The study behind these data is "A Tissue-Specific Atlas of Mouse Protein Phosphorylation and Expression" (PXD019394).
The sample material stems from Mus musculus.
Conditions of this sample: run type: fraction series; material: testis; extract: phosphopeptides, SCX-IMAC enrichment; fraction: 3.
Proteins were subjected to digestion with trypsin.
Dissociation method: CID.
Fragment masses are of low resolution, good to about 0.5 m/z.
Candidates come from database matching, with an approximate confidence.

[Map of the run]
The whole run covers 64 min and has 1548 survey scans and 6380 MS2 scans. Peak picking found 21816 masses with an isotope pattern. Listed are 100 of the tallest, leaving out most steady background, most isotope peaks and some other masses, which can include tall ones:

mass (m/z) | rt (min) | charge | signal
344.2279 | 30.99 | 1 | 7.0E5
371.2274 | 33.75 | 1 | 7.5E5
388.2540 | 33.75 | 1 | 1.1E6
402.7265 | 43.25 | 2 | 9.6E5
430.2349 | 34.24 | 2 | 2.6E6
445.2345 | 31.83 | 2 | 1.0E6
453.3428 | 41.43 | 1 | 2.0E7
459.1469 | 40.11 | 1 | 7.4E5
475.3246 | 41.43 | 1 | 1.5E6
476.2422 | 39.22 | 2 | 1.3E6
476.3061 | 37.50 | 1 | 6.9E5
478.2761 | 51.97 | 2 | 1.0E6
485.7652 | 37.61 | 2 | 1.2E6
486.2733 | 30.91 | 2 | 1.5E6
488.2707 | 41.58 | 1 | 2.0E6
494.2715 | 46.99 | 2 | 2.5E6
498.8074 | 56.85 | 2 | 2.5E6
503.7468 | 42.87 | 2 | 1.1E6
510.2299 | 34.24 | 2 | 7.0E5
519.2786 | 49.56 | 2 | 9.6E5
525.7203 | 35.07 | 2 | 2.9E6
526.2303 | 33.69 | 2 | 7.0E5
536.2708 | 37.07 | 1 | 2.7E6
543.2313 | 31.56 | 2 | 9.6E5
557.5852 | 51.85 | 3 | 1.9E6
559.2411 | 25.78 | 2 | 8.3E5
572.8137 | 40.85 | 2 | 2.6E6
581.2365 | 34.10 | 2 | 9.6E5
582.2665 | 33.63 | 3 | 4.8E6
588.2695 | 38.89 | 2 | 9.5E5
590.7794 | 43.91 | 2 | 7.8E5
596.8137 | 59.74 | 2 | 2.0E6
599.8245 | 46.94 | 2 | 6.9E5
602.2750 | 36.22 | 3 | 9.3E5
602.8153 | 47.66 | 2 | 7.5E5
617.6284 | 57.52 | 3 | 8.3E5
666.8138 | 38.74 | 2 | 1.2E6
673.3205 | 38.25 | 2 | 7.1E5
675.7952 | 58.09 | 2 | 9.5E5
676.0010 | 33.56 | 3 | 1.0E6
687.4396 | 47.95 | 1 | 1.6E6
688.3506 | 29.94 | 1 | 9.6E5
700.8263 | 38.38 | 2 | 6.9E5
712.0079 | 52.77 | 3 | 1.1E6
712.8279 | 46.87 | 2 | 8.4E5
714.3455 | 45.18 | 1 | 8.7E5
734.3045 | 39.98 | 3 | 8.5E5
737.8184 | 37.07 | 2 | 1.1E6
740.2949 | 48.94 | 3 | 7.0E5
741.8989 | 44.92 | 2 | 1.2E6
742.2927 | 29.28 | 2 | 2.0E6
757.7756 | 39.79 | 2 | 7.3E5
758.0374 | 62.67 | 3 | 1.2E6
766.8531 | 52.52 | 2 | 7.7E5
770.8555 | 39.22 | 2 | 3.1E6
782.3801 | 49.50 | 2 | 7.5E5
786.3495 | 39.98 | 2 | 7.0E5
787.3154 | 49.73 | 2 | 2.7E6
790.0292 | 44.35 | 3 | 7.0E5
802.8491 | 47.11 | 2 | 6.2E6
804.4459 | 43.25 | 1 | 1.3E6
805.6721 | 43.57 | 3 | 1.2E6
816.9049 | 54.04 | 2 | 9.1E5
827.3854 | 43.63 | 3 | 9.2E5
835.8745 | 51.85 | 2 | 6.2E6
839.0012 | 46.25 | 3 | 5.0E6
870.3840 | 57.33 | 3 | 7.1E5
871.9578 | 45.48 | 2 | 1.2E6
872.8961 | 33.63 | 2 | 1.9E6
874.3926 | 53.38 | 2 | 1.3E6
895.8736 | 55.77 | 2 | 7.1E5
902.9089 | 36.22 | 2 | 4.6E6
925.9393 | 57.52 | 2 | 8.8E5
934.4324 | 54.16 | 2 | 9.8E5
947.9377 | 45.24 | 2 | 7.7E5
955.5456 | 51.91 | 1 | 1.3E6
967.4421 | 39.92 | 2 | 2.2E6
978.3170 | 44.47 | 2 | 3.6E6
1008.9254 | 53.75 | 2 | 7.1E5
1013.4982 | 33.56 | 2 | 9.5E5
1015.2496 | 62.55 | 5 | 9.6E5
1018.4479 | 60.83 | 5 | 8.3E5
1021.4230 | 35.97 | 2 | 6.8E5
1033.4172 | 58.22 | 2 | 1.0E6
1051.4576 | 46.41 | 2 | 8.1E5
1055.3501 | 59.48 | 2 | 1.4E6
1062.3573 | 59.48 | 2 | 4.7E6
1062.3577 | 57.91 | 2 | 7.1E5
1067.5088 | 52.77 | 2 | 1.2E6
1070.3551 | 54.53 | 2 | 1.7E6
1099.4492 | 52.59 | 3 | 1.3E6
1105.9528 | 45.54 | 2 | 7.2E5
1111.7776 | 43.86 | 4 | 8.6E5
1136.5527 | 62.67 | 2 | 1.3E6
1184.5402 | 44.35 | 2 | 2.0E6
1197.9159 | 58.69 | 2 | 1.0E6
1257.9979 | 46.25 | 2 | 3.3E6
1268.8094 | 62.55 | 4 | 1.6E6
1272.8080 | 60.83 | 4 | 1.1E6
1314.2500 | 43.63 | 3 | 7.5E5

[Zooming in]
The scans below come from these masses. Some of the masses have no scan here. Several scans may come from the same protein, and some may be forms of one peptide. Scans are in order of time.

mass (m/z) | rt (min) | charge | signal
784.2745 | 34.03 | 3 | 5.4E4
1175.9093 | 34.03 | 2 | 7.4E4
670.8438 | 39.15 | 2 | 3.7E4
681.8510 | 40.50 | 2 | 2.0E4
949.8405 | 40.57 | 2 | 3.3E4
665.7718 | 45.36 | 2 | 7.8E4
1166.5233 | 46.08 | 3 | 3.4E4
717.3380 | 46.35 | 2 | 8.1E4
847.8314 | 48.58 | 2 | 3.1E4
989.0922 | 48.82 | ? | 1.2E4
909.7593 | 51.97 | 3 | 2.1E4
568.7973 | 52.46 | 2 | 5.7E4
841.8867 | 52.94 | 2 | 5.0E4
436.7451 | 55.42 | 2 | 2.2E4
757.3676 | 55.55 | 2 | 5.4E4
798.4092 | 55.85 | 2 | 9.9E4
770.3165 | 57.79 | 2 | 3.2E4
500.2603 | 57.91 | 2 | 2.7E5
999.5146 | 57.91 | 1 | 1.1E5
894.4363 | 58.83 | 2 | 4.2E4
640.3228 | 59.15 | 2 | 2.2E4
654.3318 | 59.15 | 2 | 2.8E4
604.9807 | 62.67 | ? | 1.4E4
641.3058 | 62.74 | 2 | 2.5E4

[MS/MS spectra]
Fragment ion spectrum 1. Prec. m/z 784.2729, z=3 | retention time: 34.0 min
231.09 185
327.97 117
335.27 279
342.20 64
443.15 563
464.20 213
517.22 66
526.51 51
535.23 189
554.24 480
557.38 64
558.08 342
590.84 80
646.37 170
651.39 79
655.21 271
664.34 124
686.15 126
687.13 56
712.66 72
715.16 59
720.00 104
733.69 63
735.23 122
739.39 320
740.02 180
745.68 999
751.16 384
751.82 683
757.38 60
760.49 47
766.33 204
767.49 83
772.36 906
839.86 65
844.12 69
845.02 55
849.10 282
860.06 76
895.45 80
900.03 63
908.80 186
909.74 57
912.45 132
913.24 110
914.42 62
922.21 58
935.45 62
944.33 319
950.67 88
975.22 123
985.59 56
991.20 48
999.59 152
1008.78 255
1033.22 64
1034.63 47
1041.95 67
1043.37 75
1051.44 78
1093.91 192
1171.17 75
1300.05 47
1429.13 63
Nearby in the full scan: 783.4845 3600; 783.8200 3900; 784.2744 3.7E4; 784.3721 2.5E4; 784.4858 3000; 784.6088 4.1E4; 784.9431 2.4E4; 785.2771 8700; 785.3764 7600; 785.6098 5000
Sequence: S(ph)DNEEEEEEEEEEEAESTK, very strong
Peak assignments: 231.09 y2-17; 335.27 y3; 464.20 y4; 526.51 y9(2+); 535.23 y5; 557.38 b5-98; 590.84 y10(2+); 646.37 y6-18 or y11-18(2+); 655.21 b5; 664.34 y6; 686.15 b6-98; 687.13 b6-98 isotope; 715.16 b11(2+); 720.00 y12(2+); 751.82 precursor-98(3+); 766.33 b6-18; 767.49 b6-18 isotope; 839.86 y14-18(2+); 849.10 y14(2+); 860.06 b14-98(2+); 895.45 b15-98(2+); 900.03 b14-18(2+); 908.80 b14(2+); 935.45 b15-18(2+); 944.33 b15(2+) or b8-98; 1008.78 b16(2+); 1043.37 b17-18(2+); 1051.44 y9; 1093.91 b18-18(2+); 1171.17 b9

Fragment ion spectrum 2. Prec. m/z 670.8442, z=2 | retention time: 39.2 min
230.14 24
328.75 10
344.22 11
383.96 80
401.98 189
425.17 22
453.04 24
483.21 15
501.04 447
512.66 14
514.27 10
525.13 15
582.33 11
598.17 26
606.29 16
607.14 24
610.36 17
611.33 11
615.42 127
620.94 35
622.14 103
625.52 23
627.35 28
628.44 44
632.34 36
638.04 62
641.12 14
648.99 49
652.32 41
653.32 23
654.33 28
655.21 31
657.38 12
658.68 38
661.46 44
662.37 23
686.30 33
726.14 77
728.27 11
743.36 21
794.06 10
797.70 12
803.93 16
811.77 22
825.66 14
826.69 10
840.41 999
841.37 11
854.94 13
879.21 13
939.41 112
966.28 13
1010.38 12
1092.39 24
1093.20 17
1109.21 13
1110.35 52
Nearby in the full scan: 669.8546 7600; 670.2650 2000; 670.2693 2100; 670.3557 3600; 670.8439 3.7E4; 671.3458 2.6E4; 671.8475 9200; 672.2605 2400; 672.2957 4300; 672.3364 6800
Sequence: (carb)-GETAVPGAPETLR, strong
Peak assignments: 230.14 b2; 383.96 b4-18; 401.98 b4; 501.04 b5; 615.42 y5; 620.94 y12(2+); 655.21 b7; 686.30 y6; 743.36 y7; 840.41 y8; 841.37 y8 isotope; 939.41 y9

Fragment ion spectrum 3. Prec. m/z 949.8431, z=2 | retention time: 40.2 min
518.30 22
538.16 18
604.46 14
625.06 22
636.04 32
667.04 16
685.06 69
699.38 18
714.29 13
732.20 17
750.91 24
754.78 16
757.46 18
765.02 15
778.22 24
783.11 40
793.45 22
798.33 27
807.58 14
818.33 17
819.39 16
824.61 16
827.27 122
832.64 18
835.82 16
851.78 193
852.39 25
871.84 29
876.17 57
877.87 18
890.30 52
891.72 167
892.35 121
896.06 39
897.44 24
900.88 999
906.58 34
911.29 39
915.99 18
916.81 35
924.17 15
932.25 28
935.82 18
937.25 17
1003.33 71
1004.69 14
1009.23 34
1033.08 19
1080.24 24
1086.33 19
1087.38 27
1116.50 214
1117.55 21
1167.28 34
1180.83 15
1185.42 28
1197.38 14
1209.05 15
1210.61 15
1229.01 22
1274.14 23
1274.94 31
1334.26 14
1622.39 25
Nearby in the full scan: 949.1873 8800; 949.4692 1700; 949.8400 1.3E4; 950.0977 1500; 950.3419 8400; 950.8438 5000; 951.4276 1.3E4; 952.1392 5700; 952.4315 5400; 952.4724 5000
Sequence: SDHTYQSALLS(ph)GS(ph)DEE, very strong
Peak assignments: 685.06 y6-98; 783.11 y6; 798.33 y7-98; 827.27 b15-98(2+); 890.30 b8; 896.06 y7; 900.88 precursor-98(2+); 911.29 y8-98; 1003.33 b9; 1009.23 y8; 1080.24 y9; 1116.50 b10; 1117.55 b10 isotope; 1167.28 y10; 1185.42 b11-98; 1197.38 y11-98; 1622.39 b14

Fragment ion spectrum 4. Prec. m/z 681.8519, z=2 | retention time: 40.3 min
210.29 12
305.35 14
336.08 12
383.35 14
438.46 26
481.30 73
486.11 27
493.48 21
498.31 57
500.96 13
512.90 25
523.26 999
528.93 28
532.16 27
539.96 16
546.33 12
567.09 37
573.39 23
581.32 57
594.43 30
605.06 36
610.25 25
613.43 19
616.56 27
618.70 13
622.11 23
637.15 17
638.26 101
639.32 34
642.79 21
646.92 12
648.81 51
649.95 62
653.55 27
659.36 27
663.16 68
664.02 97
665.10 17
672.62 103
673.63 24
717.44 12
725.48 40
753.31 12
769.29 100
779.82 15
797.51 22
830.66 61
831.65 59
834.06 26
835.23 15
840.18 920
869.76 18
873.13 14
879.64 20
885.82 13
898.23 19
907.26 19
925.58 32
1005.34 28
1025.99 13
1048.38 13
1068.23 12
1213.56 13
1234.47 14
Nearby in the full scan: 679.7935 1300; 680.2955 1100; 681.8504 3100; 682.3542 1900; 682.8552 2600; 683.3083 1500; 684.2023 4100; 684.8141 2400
Sequence: no confident match

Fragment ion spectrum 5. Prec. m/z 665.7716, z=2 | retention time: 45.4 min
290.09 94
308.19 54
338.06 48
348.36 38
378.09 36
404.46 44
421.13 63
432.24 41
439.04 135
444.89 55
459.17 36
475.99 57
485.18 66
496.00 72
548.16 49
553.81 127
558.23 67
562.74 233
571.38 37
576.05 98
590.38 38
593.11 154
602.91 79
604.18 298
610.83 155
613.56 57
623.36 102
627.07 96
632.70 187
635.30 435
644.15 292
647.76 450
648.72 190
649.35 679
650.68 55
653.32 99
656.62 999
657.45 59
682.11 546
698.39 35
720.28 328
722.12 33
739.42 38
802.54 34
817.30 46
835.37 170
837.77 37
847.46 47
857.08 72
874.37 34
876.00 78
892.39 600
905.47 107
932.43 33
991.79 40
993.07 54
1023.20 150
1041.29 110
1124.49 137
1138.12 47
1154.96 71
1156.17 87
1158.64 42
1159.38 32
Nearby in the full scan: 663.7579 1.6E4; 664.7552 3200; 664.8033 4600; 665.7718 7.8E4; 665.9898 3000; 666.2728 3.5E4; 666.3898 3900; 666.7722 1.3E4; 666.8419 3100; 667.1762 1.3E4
Sequence: (carb)-YTMGDAPDFDR, strong
Peak assignments: 290.09 y2 or b2-18; 308.19 b2; 421.13 b3-18; 439.04 b3; 496.00 b4; 553.81 y10-18(2+); 562.74 y10(2+); 593.11 b5-18; 649.35 y5; 656.62 precursor-18(2+); 682.11 b6; 720.28 y6; 817.30 y7-18; 835.37 y7; 874.37 y8-18; 892.39 y8; 1023.20 y9; 1041.29 b9; 1124.49 y10; 1156.17 b10

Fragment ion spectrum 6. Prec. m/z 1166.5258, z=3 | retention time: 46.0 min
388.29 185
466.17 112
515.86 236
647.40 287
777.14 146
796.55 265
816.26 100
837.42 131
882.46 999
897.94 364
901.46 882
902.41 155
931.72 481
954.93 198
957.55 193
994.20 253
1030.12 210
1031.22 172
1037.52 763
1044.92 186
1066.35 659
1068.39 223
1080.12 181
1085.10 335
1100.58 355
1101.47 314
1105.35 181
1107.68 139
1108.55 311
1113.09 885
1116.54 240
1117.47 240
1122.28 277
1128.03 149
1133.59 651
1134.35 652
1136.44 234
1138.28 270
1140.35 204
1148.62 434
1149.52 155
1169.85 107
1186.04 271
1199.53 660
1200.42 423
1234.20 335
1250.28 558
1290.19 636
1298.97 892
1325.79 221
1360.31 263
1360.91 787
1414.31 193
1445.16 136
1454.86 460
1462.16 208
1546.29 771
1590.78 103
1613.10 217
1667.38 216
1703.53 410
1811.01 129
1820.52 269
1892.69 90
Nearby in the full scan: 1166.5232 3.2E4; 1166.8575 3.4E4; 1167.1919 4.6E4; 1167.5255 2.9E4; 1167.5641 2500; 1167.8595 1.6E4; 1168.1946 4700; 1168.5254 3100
Sequence: (pyro)-QGHPSTGEMEPATGVQLAGS(ph)GELVAEPGPSSTEAR, strong; alternatively (pyro)-QGHPSTGEMEPAT(ph)GVQLAGSGELVAEPGPSSTEAR, very weak
These differ only in where the modification sits.
Peak assignments (best match): 515.86 y10(2+); 777.14 b8; 897.94 y18(2+); 901.46 y9; 902.41 y9 isotope; 954.93 y19(2+); 1037.52 b10; 1068.39 y21(2+); 1100.58 b23-98(2+); 1140.35 b23-18(2+); 1186.04 b25-98(2+); 1234.20 b25(2+); 1250.28 b26-98(2+); 1290.19 b26-18(2+); 1298.97 b26(2+); 1360.91 y27(2+); 1445.16 y29-18(2+); 1590.78 b16; 1613.10 b34-98(2+); 1703.53 b17

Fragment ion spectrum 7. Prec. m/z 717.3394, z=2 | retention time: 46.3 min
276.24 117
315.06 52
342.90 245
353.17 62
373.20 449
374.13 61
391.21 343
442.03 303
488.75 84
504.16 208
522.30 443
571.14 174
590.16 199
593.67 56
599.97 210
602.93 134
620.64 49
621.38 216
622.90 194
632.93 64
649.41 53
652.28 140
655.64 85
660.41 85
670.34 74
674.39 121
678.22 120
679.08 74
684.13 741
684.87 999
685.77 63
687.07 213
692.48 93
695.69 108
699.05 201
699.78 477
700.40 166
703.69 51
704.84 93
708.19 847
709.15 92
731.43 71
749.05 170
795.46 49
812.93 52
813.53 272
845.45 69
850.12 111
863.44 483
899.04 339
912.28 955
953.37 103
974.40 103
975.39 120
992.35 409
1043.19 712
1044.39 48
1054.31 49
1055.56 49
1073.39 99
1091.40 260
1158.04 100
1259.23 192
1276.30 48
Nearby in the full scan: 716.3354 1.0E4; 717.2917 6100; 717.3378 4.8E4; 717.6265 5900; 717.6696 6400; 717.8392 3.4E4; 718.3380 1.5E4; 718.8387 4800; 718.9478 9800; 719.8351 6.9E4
Sequence: (carb)-ADIVENQVMDTR, strong
Peak assignments: 276.24 y2; 315.06 a3; 342.90 b3; 391.21 y3; 442.03 b4; 504.16 y4-18; 522.30 y4; 571.14 b5; 593.67 y10-18(2+); 602.93 y10(2+); 621.38 y5; 660.41 y11(2+); 708.19 precursor-18(2+); 731.43 y6-18; 749.05 y6; 845.45 y7-18; 863.44 y7; 912.28 b8; 974.40 y8-18; 975.39 y8-17; 992.35 y8; 1043.19 b9; 1044.39 b9 isotope; 1073.39 y9-18; 1091.40 y9; 1259.23 b11

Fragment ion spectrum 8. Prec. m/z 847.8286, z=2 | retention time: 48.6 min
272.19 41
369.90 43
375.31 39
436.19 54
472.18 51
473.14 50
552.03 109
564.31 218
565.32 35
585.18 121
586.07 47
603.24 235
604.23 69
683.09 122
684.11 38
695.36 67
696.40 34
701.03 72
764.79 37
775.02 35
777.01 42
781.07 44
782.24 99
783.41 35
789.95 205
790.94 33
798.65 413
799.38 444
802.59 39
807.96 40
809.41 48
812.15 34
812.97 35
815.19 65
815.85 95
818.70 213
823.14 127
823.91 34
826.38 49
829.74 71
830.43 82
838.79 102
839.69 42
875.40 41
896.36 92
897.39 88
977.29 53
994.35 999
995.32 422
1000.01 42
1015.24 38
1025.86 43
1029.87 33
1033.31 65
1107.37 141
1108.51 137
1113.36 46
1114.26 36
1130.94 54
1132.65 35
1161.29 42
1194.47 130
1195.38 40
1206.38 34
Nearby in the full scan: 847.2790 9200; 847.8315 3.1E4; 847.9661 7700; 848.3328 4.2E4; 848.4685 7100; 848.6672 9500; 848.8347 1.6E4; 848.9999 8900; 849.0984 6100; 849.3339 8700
Sequence: S(ph)SDMSLPDSMGAFNR, weak; alternatively SS(ph)DMSLPDSMGAFNR, weak
These differ only in where the modification sits.
Peak assignments (best match): 369.90 b3; 436.19 y3; 564.31 y5; 565.32 y5 isotope; 603.24 b6-98; 604.23 b6-98 isotope; 683.09 b6-18; 684.11 b6-18 isotope; 695.36 y6; 696.40 y6 isotope; 701.03 b6; 782.24 y7; 783.41 y7 isotope; 798.65 precursor-98(2+); 815.19 b8-98; 838.79 precursor-18(2+); 977.29 y9-17; 994.35 y9; 995.32 y9 isotope; 1033.31 b10-98; 1107.37 y10; 1113.36 b10-18; 1114.26 b10-18 isotope; 1161.29 b12-98; 1194.47 y11; 1195.38 y11 isotope

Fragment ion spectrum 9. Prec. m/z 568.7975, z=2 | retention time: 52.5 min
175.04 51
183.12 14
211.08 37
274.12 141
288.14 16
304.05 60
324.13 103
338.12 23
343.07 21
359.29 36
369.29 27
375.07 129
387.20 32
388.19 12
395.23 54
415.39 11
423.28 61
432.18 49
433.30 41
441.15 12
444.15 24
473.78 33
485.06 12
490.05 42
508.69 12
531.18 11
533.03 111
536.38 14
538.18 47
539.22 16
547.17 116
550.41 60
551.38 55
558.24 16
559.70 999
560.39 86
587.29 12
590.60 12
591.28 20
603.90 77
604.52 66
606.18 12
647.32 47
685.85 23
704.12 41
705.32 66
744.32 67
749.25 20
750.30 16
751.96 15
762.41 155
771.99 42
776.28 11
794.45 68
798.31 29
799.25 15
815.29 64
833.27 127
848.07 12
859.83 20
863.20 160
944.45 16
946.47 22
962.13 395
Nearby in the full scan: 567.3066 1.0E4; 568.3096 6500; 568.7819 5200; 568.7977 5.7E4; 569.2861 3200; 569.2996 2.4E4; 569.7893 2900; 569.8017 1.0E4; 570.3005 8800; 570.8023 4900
Sequence: (carb)-FIAGTGC(cam)LVR, strong
Peak assignments: 175.04 y1; 274.12 y2; 304.05 b2; 369.29 y3-18; 375.07 b3; 387.20 y3; 388.19 y3 isotope; 432.18 b4; 473.78 y9(2+); 533.03 b5; 547.17 y4; 559.70 precursor-18(2+); 705.32 y6; 744.32 y7-18; 762.41 y7; 815.29 y8-18; 833.27 y8; 863.20 b8; 946.47 y9; 962.13 b9

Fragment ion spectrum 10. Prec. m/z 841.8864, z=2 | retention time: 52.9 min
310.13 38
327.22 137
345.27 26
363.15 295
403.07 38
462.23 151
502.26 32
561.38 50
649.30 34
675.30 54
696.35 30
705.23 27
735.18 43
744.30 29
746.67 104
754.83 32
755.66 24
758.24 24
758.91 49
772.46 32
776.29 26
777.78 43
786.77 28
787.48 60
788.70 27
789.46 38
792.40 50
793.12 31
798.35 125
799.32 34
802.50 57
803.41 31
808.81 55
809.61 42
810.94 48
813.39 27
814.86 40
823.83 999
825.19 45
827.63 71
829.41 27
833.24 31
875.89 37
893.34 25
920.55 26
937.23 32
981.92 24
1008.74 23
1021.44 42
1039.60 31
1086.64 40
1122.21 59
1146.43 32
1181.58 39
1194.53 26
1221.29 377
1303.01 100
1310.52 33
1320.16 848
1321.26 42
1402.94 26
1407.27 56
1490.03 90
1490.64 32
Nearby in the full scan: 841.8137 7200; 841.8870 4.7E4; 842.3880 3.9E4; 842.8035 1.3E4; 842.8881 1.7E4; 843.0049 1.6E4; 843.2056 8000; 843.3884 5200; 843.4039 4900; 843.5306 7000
Sequence: (carb)-MVVEC(cam)TMNNVVSTR, strong
Peak assignments: 363.15 y3; 462.23 y4; 561.38 y5; 675.30 y6; 705.23 y12(2+); 735.18 a6; 789.46 y7; 1021.44 y9; 1181.58 y10; 1221.29 b10; 1310.52 y11; 1320.16 b11; 1321.26 b11 isotope

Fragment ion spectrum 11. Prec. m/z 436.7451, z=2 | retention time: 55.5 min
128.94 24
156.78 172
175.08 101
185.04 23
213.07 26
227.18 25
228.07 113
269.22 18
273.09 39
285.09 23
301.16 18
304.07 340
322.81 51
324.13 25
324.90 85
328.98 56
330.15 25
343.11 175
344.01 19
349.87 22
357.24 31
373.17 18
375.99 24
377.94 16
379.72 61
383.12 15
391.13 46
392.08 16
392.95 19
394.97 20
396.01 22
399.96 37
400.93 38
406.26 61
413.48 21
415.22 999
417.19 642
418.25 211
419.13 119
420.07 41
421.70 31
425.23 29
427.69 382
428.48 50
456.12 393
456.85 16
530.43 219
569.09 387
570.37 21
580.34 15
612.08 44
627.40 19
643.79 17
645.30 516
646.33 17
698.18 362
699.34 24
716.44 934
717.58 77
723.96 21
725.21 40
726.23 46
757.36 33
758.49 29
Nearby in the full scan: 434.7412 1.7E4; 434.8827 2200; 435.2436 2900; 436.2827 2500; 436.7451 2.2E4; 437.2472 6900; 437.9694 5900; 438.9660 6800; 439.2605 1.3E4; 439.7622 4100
Sequence: (carb)-LEGLLER, moderate; alternatively (carb)-IEGLIER, very weak
The I/L forms fit the peaks equally well.
Peak assignments (best match): 128.94 a1; 175.08 y1; 304.07 y2; 324.90 b3-18; 343.11 b3; 417.19 y3; 418.25 y3 isotope; 427.69 precursor-18(2+); 456.12 b4; 530.43 y4; 569.09 b5; 698.18 b6; 716.44 y6; 717.58 y6 isotope

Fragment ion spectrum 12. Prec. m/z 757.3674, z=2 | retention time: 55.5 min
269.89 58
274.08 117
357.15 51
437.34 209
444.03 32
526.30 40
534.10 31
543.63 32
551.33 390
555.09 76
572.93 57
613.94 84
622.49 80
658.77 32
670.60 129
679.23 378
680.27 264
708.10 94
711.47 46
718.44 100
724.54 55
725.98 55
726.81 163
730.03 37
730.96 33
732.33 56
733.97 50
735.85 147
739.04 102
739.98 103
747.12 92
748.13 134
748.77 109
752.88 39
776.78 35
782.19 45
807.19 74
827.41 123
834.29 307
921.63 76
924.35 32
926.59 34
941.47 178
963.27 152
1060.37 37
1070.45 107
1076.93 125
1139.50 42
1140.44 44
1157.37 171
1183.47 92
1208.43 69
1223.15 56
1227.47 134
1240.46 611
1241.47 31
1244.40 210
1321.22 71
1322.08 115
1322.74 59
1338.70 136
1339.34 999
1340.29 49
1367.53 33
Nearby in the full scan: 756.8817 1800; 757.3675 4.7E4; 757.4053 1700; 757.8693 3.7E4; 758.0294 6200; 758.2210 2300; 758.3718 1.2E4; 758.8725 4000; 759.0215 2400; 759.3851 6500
Sequence: (carb)-LISSENFENYVR, strong
Peak assignments: 274.08 y2; 357.15 b3; 437.34 y3; 444.03 b4; 534.10 y4-17; 551.33 y4; 555.09 b5-18; 613.94 y10-18(2+); 679.23 y11(2+); 748.13 precursor-18(2+); 827.41 y6; 834.29 b7; 924.35 y7-17; 941.47 y7; 963.27 b8; 1060.37 b9-17; 1070.45 y8; 1139.50 y9-18; 1140.44 y9-17; 1157.37 y9; 1227.47 y10-17; 1240.46 b10; 1241.47 b10 isotope; 1244.40 y10; 1339.34 b11; 1340.29 b11 isotope

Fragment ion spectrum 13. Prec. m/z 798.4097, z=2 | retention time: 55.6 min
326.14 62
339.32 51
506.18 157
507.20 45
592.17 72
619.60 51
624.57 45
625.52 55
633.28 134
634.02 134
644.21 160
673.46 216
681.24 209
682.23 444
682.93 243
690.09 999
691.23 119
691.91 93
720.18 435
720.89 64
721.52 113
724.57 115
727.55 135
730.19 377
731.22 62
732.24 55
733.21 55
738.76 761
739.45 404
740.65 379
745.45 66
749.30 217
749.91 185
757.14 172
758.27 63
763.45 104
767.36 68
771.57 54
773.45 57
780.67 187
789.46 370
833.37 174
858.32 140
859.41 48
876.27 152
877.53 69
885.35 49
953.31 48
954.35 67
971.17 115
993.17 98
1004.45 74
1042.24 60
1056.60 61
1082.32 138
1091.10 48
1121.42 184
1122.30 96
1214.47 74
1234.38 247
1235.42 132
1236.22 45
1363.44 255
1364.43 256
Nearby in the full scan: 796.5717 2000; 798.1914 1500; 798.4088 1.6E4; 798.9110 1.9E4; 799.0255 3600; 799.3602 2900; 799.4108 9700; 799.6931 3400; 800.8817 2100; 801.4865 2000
Sequence: TLS(ph)PLKIC(cam)QLELT, strong
Peak assignments: 592.17 b5; 633.28 b11-98(2+); 682.23 b11(2+) or y11-18(2+); 690.09 b12-98(2+); 720.18 b6; 738.76 b12(2+) or y12-18(2+); 749.30 precursor-98(2+); 763.45 y6; 789.46 precursor-18(2+); 833.37 b7; 858.32 y7-18; 876.27 y7; 993.17 b8; 1004.45 y8; 1121.42 b9; 1122.30 b9 isotope; 1214.47 y10; 1234.38 b10; 1235.42 b10 isotope; 1363.44 b11; 1364.43 y11-17

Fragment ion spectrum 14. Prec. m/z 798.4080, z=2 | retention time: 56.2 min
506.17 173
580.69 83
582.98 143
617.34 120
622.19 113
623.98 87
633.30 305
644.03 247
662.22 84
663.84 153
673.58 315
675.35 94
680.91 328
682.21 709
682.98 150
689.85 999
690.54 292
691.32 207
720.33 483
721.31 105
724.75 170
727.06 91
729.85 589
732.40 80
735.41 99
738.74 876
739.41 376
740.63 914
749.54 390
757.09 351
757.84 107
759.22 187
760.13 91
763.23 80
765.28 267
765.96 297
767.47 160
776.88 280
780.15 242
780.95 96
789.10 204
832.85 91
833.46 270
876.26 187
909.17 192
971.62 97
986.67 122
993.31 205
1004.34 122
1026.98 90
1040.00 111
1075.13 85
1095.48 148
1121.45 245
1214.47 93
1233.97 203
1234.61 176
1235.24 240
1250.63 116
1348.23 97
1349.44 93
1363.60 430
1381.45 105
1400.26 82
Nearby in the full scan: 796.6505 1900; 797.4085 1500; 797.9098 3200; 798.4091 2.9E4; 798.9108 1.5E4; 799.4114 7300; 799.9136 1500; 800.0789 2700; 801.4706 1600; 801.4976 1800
Same precursor as scan 13. Shared peaks include scan 13's b7, b8, b9, b10, b11, y6, y7 and y8.
Sequence: TLS(ph)PLKIC(cam)QLELT, very strong
Peak assignments: 633.30 b11-98(2+); 682.21 b11(2+) or y11-18(2+); 689.85 b12-98(2+); 720.33 b6; 721.31 b6 isotope; 735.41 b7-98; 738.74 b12(2+) or y12-18(2+); 749.54 precursor-98(2+); 763.23 y6; 833.46 b7; 876.26 y7; 993.31 b8; 1004.34 y8; 1121.45 b9; 1234.61 b10; 1363.60 b11

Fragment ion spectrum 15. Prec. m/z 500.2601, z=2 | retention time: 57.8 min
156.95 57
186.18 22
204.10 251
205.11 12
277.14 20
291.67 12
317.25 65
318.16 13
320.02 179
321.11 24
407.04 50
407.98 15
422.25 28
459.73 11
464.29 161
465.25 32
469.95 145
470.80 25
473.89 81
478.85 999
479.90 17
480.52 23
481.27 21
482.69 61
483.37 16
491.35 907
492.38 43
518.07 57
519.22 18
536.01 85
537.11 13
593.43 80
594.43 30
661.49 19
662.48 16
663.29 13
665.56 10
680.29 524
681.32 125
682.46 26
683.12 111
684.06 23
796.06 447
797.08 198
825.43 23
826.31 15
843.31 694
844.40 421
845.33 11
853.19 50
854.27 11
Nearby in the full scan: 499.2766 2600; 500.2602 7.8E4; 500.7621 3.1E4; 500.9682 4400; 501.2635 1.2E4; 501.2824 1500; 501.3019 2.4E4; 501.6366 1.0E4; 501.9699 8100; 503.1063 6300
Sequence: (carb)-LYSEFLGK, strong
Peak assignments: 156.95 b1; 204.10 y2; 317.25 y3; 320.02 b2; 407.04 b3; 407.98 b3 isotope; 422.25 y7(2+); 464.29 y4; 465.25 y4 isotope; 491.35 precursor-18(2+); 518.07 b4-18; 519.22 b4-18 isotope; 536.01 b4; 537.11 b4 isotope; 593.43 y5; 594.43 y5 isotope; 680.29 y6; 681.32 y6 isotope; 683.12 b5; 684.06 b5 isotope; 796.06 b6; 797.08 b6 isotope; 843.31 y7; 844.40 y7 isotope; 853.19 b7; 854.27 b7 isotope

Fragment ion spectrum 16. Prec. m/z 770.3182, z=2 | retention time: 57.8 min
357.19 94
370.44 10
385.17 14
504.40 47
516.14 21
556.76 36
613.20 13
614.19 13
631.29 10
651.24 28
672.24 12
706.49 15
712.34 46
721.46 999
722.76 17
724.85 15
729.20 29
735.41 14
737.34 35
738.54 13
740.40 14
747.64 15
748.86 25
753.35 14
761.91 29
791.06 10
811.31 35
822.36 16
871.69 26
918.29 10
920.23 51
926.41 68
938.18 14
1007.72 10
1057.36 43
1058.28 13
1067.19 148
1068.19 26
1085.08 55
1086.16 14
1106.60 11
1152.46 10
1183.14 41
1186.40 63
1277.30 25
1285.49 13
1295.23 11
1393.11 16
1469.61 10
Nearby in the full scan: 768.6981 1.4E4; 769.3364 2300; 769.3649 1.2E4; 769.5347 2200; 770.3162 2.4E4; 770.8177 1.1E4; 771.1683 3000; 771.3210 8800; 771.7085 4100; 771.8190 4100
Sequence: S(ph)SVEMDC(cam)FFPLK, moderate; alternatively SS(ph)VEMDC(cam)FFPLK, very weak
These differ only in where the modification sits.
Peak assignments (best match): 357.19 y3; 385.17 b4-98; 504.40 y4; 516.14 b5-98; 651.24 y5; 721.46 precursor-98(2+); 729.20 b6; 811.31 y6; 926.41 y7; 938.18 b8-98; 1057.36 y8; 1058.28 y8 isotope; 1085.08 b9-98; 1086.16 b9-98 isotope; 1183.14 b9; 1186.40 y9

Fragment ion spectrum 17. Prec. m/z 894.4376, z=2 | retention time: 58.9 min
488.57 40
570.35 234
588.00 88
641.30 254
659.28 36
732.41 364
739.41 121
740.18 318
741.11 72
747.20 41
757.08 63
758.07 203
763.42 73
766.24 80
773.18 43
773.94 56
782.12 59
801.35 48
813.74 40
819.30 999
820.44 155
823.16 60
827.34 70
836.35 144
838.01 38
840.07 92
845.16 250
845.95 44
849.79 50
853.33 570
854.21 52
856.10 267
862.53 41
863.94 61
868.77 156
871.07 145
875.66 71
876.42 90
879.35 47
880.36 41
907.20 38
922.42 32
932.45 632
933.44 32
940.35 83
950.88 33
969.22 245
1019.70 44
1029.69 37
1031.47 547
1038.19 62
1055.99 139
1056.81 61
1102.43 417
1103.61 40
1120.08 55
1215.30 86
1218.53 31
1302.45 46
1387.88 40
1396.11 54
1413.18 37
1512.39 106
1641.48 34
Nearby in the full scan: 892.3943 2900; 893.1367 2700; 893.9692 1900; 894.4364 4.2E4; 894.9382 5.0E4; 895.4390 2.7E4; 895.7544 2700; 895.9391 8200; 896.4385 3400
Sequence: ASS(ph)C(cam)SLAVISPFLVEK, weak; alternatively AS(ph)SC(cam)SLAVISPFLVEK, very weak; alternatively ASSC(cam)S(ph)LAVISPFLVEK, very weak
These differ only in where the modification sits.
Peak assignments (best match): 588.00 b6-98; 659.28 b7-98; 732.41 y6; 757.08 b7; 758.07 b8-98; 766.24 y14-98(2+); 801.35 y7-18; 819.30 y7; 820.44 y7 isotope; 838.01 b8-18; 845.16 precursor-98(2+); 856.10 b8; 871.07 b9-98; 932.45 y8; 933.44 y8 isotope; 969.22 b9; 1031.47 y9; 1038.19 b10-18; 1102.43 y10; 1103.61 y10 isotope; 1215.30 y11; 1302.45 y12; 1512.39 b14; 1641.48 b15

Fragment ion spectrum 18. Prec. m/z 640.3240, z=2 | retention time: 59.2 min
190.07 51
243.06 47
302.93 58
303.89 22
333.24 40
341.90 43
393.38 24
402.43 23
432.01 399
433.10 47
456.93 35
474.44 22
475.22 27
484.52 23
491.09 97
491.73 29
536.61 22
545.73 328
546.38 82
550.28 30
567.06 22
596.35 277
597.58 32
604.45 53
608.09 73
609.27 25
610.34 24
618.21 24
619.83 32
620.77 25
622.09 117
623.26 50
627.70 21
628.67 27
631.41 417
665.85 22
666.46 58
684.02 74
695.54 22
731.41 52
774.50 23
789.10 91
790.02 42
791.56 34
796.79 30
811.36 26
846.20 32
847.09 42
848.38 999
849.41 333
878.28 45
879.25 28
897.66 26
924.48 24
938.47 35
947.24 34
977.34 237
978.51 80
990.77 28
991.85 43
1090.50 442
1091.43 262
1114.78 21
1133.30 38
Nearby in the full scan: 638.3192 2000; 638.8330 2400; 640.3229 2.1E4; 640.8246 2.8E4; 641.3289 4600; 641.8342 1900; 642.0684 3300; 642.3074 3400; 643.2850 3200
Sequence: (ac)-M(ox)IEPFLGTWK, very strong
Peak assignments: 190.07 b1; 302.93 b2; 333.24 y2; 432.01 b3; 433.10 b3 isotope; 491.09 y4; 545.73 y9(2+); 631.41 precursor-18(2+); 789.10 b6; 790.02 b6 isotope; 846.20 b7; 848.38 y7; 849.41 y7 isotope; 947.24 b8; 977.34 y8; 978.51 y8 isotope; 1090.50 y9; 1091.43 y9 isotope; 1133.30 b9

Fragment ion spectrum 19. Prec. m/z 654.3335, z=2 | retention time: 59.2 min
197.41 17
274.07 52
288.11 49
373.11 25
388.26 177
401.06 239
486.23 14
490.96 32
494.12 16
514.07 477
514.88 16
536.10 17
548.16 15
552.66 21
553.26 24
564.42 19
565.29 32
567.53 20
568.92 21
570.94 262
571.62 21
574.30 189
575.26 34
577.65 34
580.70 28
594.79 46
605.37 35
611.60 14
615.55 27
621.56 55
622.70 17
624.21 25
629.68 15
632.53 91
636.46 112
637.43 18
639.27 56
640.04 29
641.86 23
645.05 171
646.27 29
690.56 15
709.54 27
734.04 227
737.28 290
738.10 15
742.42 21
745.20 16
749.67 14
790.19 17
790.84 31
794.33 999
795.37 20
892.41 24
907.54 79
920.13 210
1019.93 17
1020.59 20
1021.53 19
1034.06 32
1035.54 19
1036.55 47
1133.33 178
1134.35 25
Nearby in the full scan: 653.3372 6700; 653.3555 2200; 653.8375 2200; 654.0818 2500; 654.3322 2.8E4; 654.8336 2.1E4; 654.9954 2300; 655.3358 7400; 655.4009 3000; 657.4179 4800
Sequence: (carb)-PM(ox)ILGYWNVR, strong
Peak assignments: 274.07 y2; 288.11 b2; 373.11 a3; 388.26 y3; 401.06 b3; 514.07 b4; 514.88 b4 isotope; 553.26 b5-18; 570.94 b5; 574.30 y4; 575.26 y4 isotope; 645.05 precursor-18(2+); 734.04 b6; 737.28 y5; 738.10 y5 isotope; 794.33 y6; 795.37 y6 isotope; 892.41 a7; 907.54 y7; 920.13 b7; 1133.33 b9; 1134.35 b9 isotope

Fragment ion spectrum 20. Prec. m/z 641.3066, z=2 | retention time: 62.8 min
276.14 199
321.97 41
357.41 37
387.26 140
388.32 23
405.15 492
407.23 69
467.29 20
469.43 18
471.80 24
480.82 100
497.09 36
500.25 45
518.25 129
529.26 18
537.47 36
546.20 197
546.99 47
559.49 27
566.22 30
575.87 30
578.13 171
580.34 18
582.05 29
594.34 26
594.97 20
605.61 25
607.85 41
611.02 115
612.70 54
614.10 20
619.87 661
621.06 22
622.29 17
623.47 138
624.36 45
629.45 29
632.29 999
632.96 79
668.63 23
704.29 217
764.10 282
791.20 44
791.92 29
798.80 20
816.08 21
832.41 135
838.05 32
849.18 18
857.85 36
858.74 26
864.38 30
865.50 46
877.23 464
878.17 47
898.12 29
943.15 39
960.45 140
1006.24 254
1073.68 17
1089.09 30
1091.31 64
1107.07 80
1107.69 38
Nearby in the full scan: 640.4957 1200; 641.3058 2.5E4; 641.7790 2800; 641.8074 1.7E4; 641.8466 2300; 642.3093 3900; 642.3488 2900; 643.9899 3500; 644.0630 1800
Sequence: M(ox)KELDMEIEK, strong
Peak assignments: 276.14 y2 or b2; 405.15 b3; 518.25 y4 or b4; 632.29 precursor-18(2+); 764.10 y6 or b6; 877.23 y7; 878.17 y7 isotope; 1006.24 y8 or b8

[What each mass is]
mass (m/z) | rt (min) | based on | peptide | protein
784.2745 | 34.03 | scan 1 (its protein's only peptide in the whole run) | S(ph)DNEEEEEEEEEEEAESTK | Cers3 (rests on one peptide)
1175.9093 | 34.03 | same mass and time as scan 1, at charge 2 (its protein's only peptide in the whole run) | S(ph)DNEEEEEEEEEEEAESTK | Cers3 (rests on one peptide)
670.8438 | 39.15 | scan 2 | (carb)-GETAVPGAPETLR | Pgp
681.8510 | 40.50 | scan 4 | no label | -
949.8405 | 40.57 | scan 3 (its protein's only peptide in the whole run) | SDHTYQSALLS(ph)GS(ph)DEE | Tmem45b (rests on one peptide)
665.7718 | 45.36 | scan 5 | (carb)-YTMGDAPDFDR | Gstm1
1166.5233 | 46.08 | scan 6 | (pyro)-QGHPSTGEMEPATGVQLAGS(ph)GELVAEPGPSSTEAR (site uncertain) | Scml2
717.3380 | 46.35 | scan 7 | (carb)-ADIVENQVMDTR | Gstm1
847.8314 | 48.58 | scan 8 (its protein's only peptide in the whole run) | S(ph)SDMSLPDSMGAFNR (site uncertain) | Tmem255a (rests on one peptide)
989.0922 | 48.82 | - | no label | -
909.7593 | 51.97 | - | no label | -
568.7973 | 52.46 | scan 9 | (carb)-FIAGTGC(cam)LVR | Pgp
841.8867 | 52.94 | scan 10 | (carb)-MVVEC(cam)TMNNVVSTR | Fabp9
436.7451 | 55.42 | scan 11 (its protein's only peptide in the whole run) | (carb)-LEGLLER (I or L uncertain) | Dhx16 (rests on one peptide)
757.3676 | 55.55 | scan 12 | (carb)-LISSENFENYVR | Fabp9
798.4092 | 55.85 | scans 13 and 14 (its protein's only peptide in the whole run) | TLS(ph)PLKIC(cam)QLELT | Tekt2 (rests on one peptide)
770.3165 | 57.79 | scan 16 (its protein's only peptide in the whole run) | S(ph)SVEMDC(cam)FFPLK (site uncertain) | Kalrn (rests on one peptide)
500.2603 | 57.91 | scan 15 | (carb)-LYSEFLGK | Gstm1 (or a close relative)
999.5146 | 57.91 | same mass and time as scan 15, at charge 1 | (carb)-LYSEFLGK | Gstm1 (or a close relative)
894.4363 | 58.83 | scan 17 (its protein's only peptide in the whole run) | ASS(ph)C(cam)SLAVISPFLVEK (site uncertain) | Ripk2 (rests on one peptide)
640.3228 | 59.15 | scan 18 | (ac)-M(ox)IEPFLGTWK | Fabp9
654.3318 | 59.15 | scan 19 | (carb)-PM(ox)ILGYWNVR | Gstm1
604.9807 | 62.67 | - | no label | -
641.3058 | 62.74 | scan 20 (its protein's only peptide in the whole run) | M(ox)KELDMEIEK | Rassf9 (rests on one peptide)

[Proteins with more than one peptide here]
- Scans 2 and 9: 2 peptides of Glycerol-3-phosphate phosphatase (Pgp, Q8CHP8). These scans cover residues 42-54 and 211-220 of its 321 residues.
- Scans 5, 7, 15 and 19: 4 peptides of Glutathione S-transferase Mu 1 (Gstm1, P10649). These scans cover residues 2-11, 33-43, 97-108 and 137-144 of its 218 residues. 1 of the peptides could also come from a close relative.
- Scans 10, 12 and 18: 3 peptides of Fatty acid-binding protein 9 (Fabp9, O08716). These scans cover residues 1-22 and 114-127 of its 132 residues.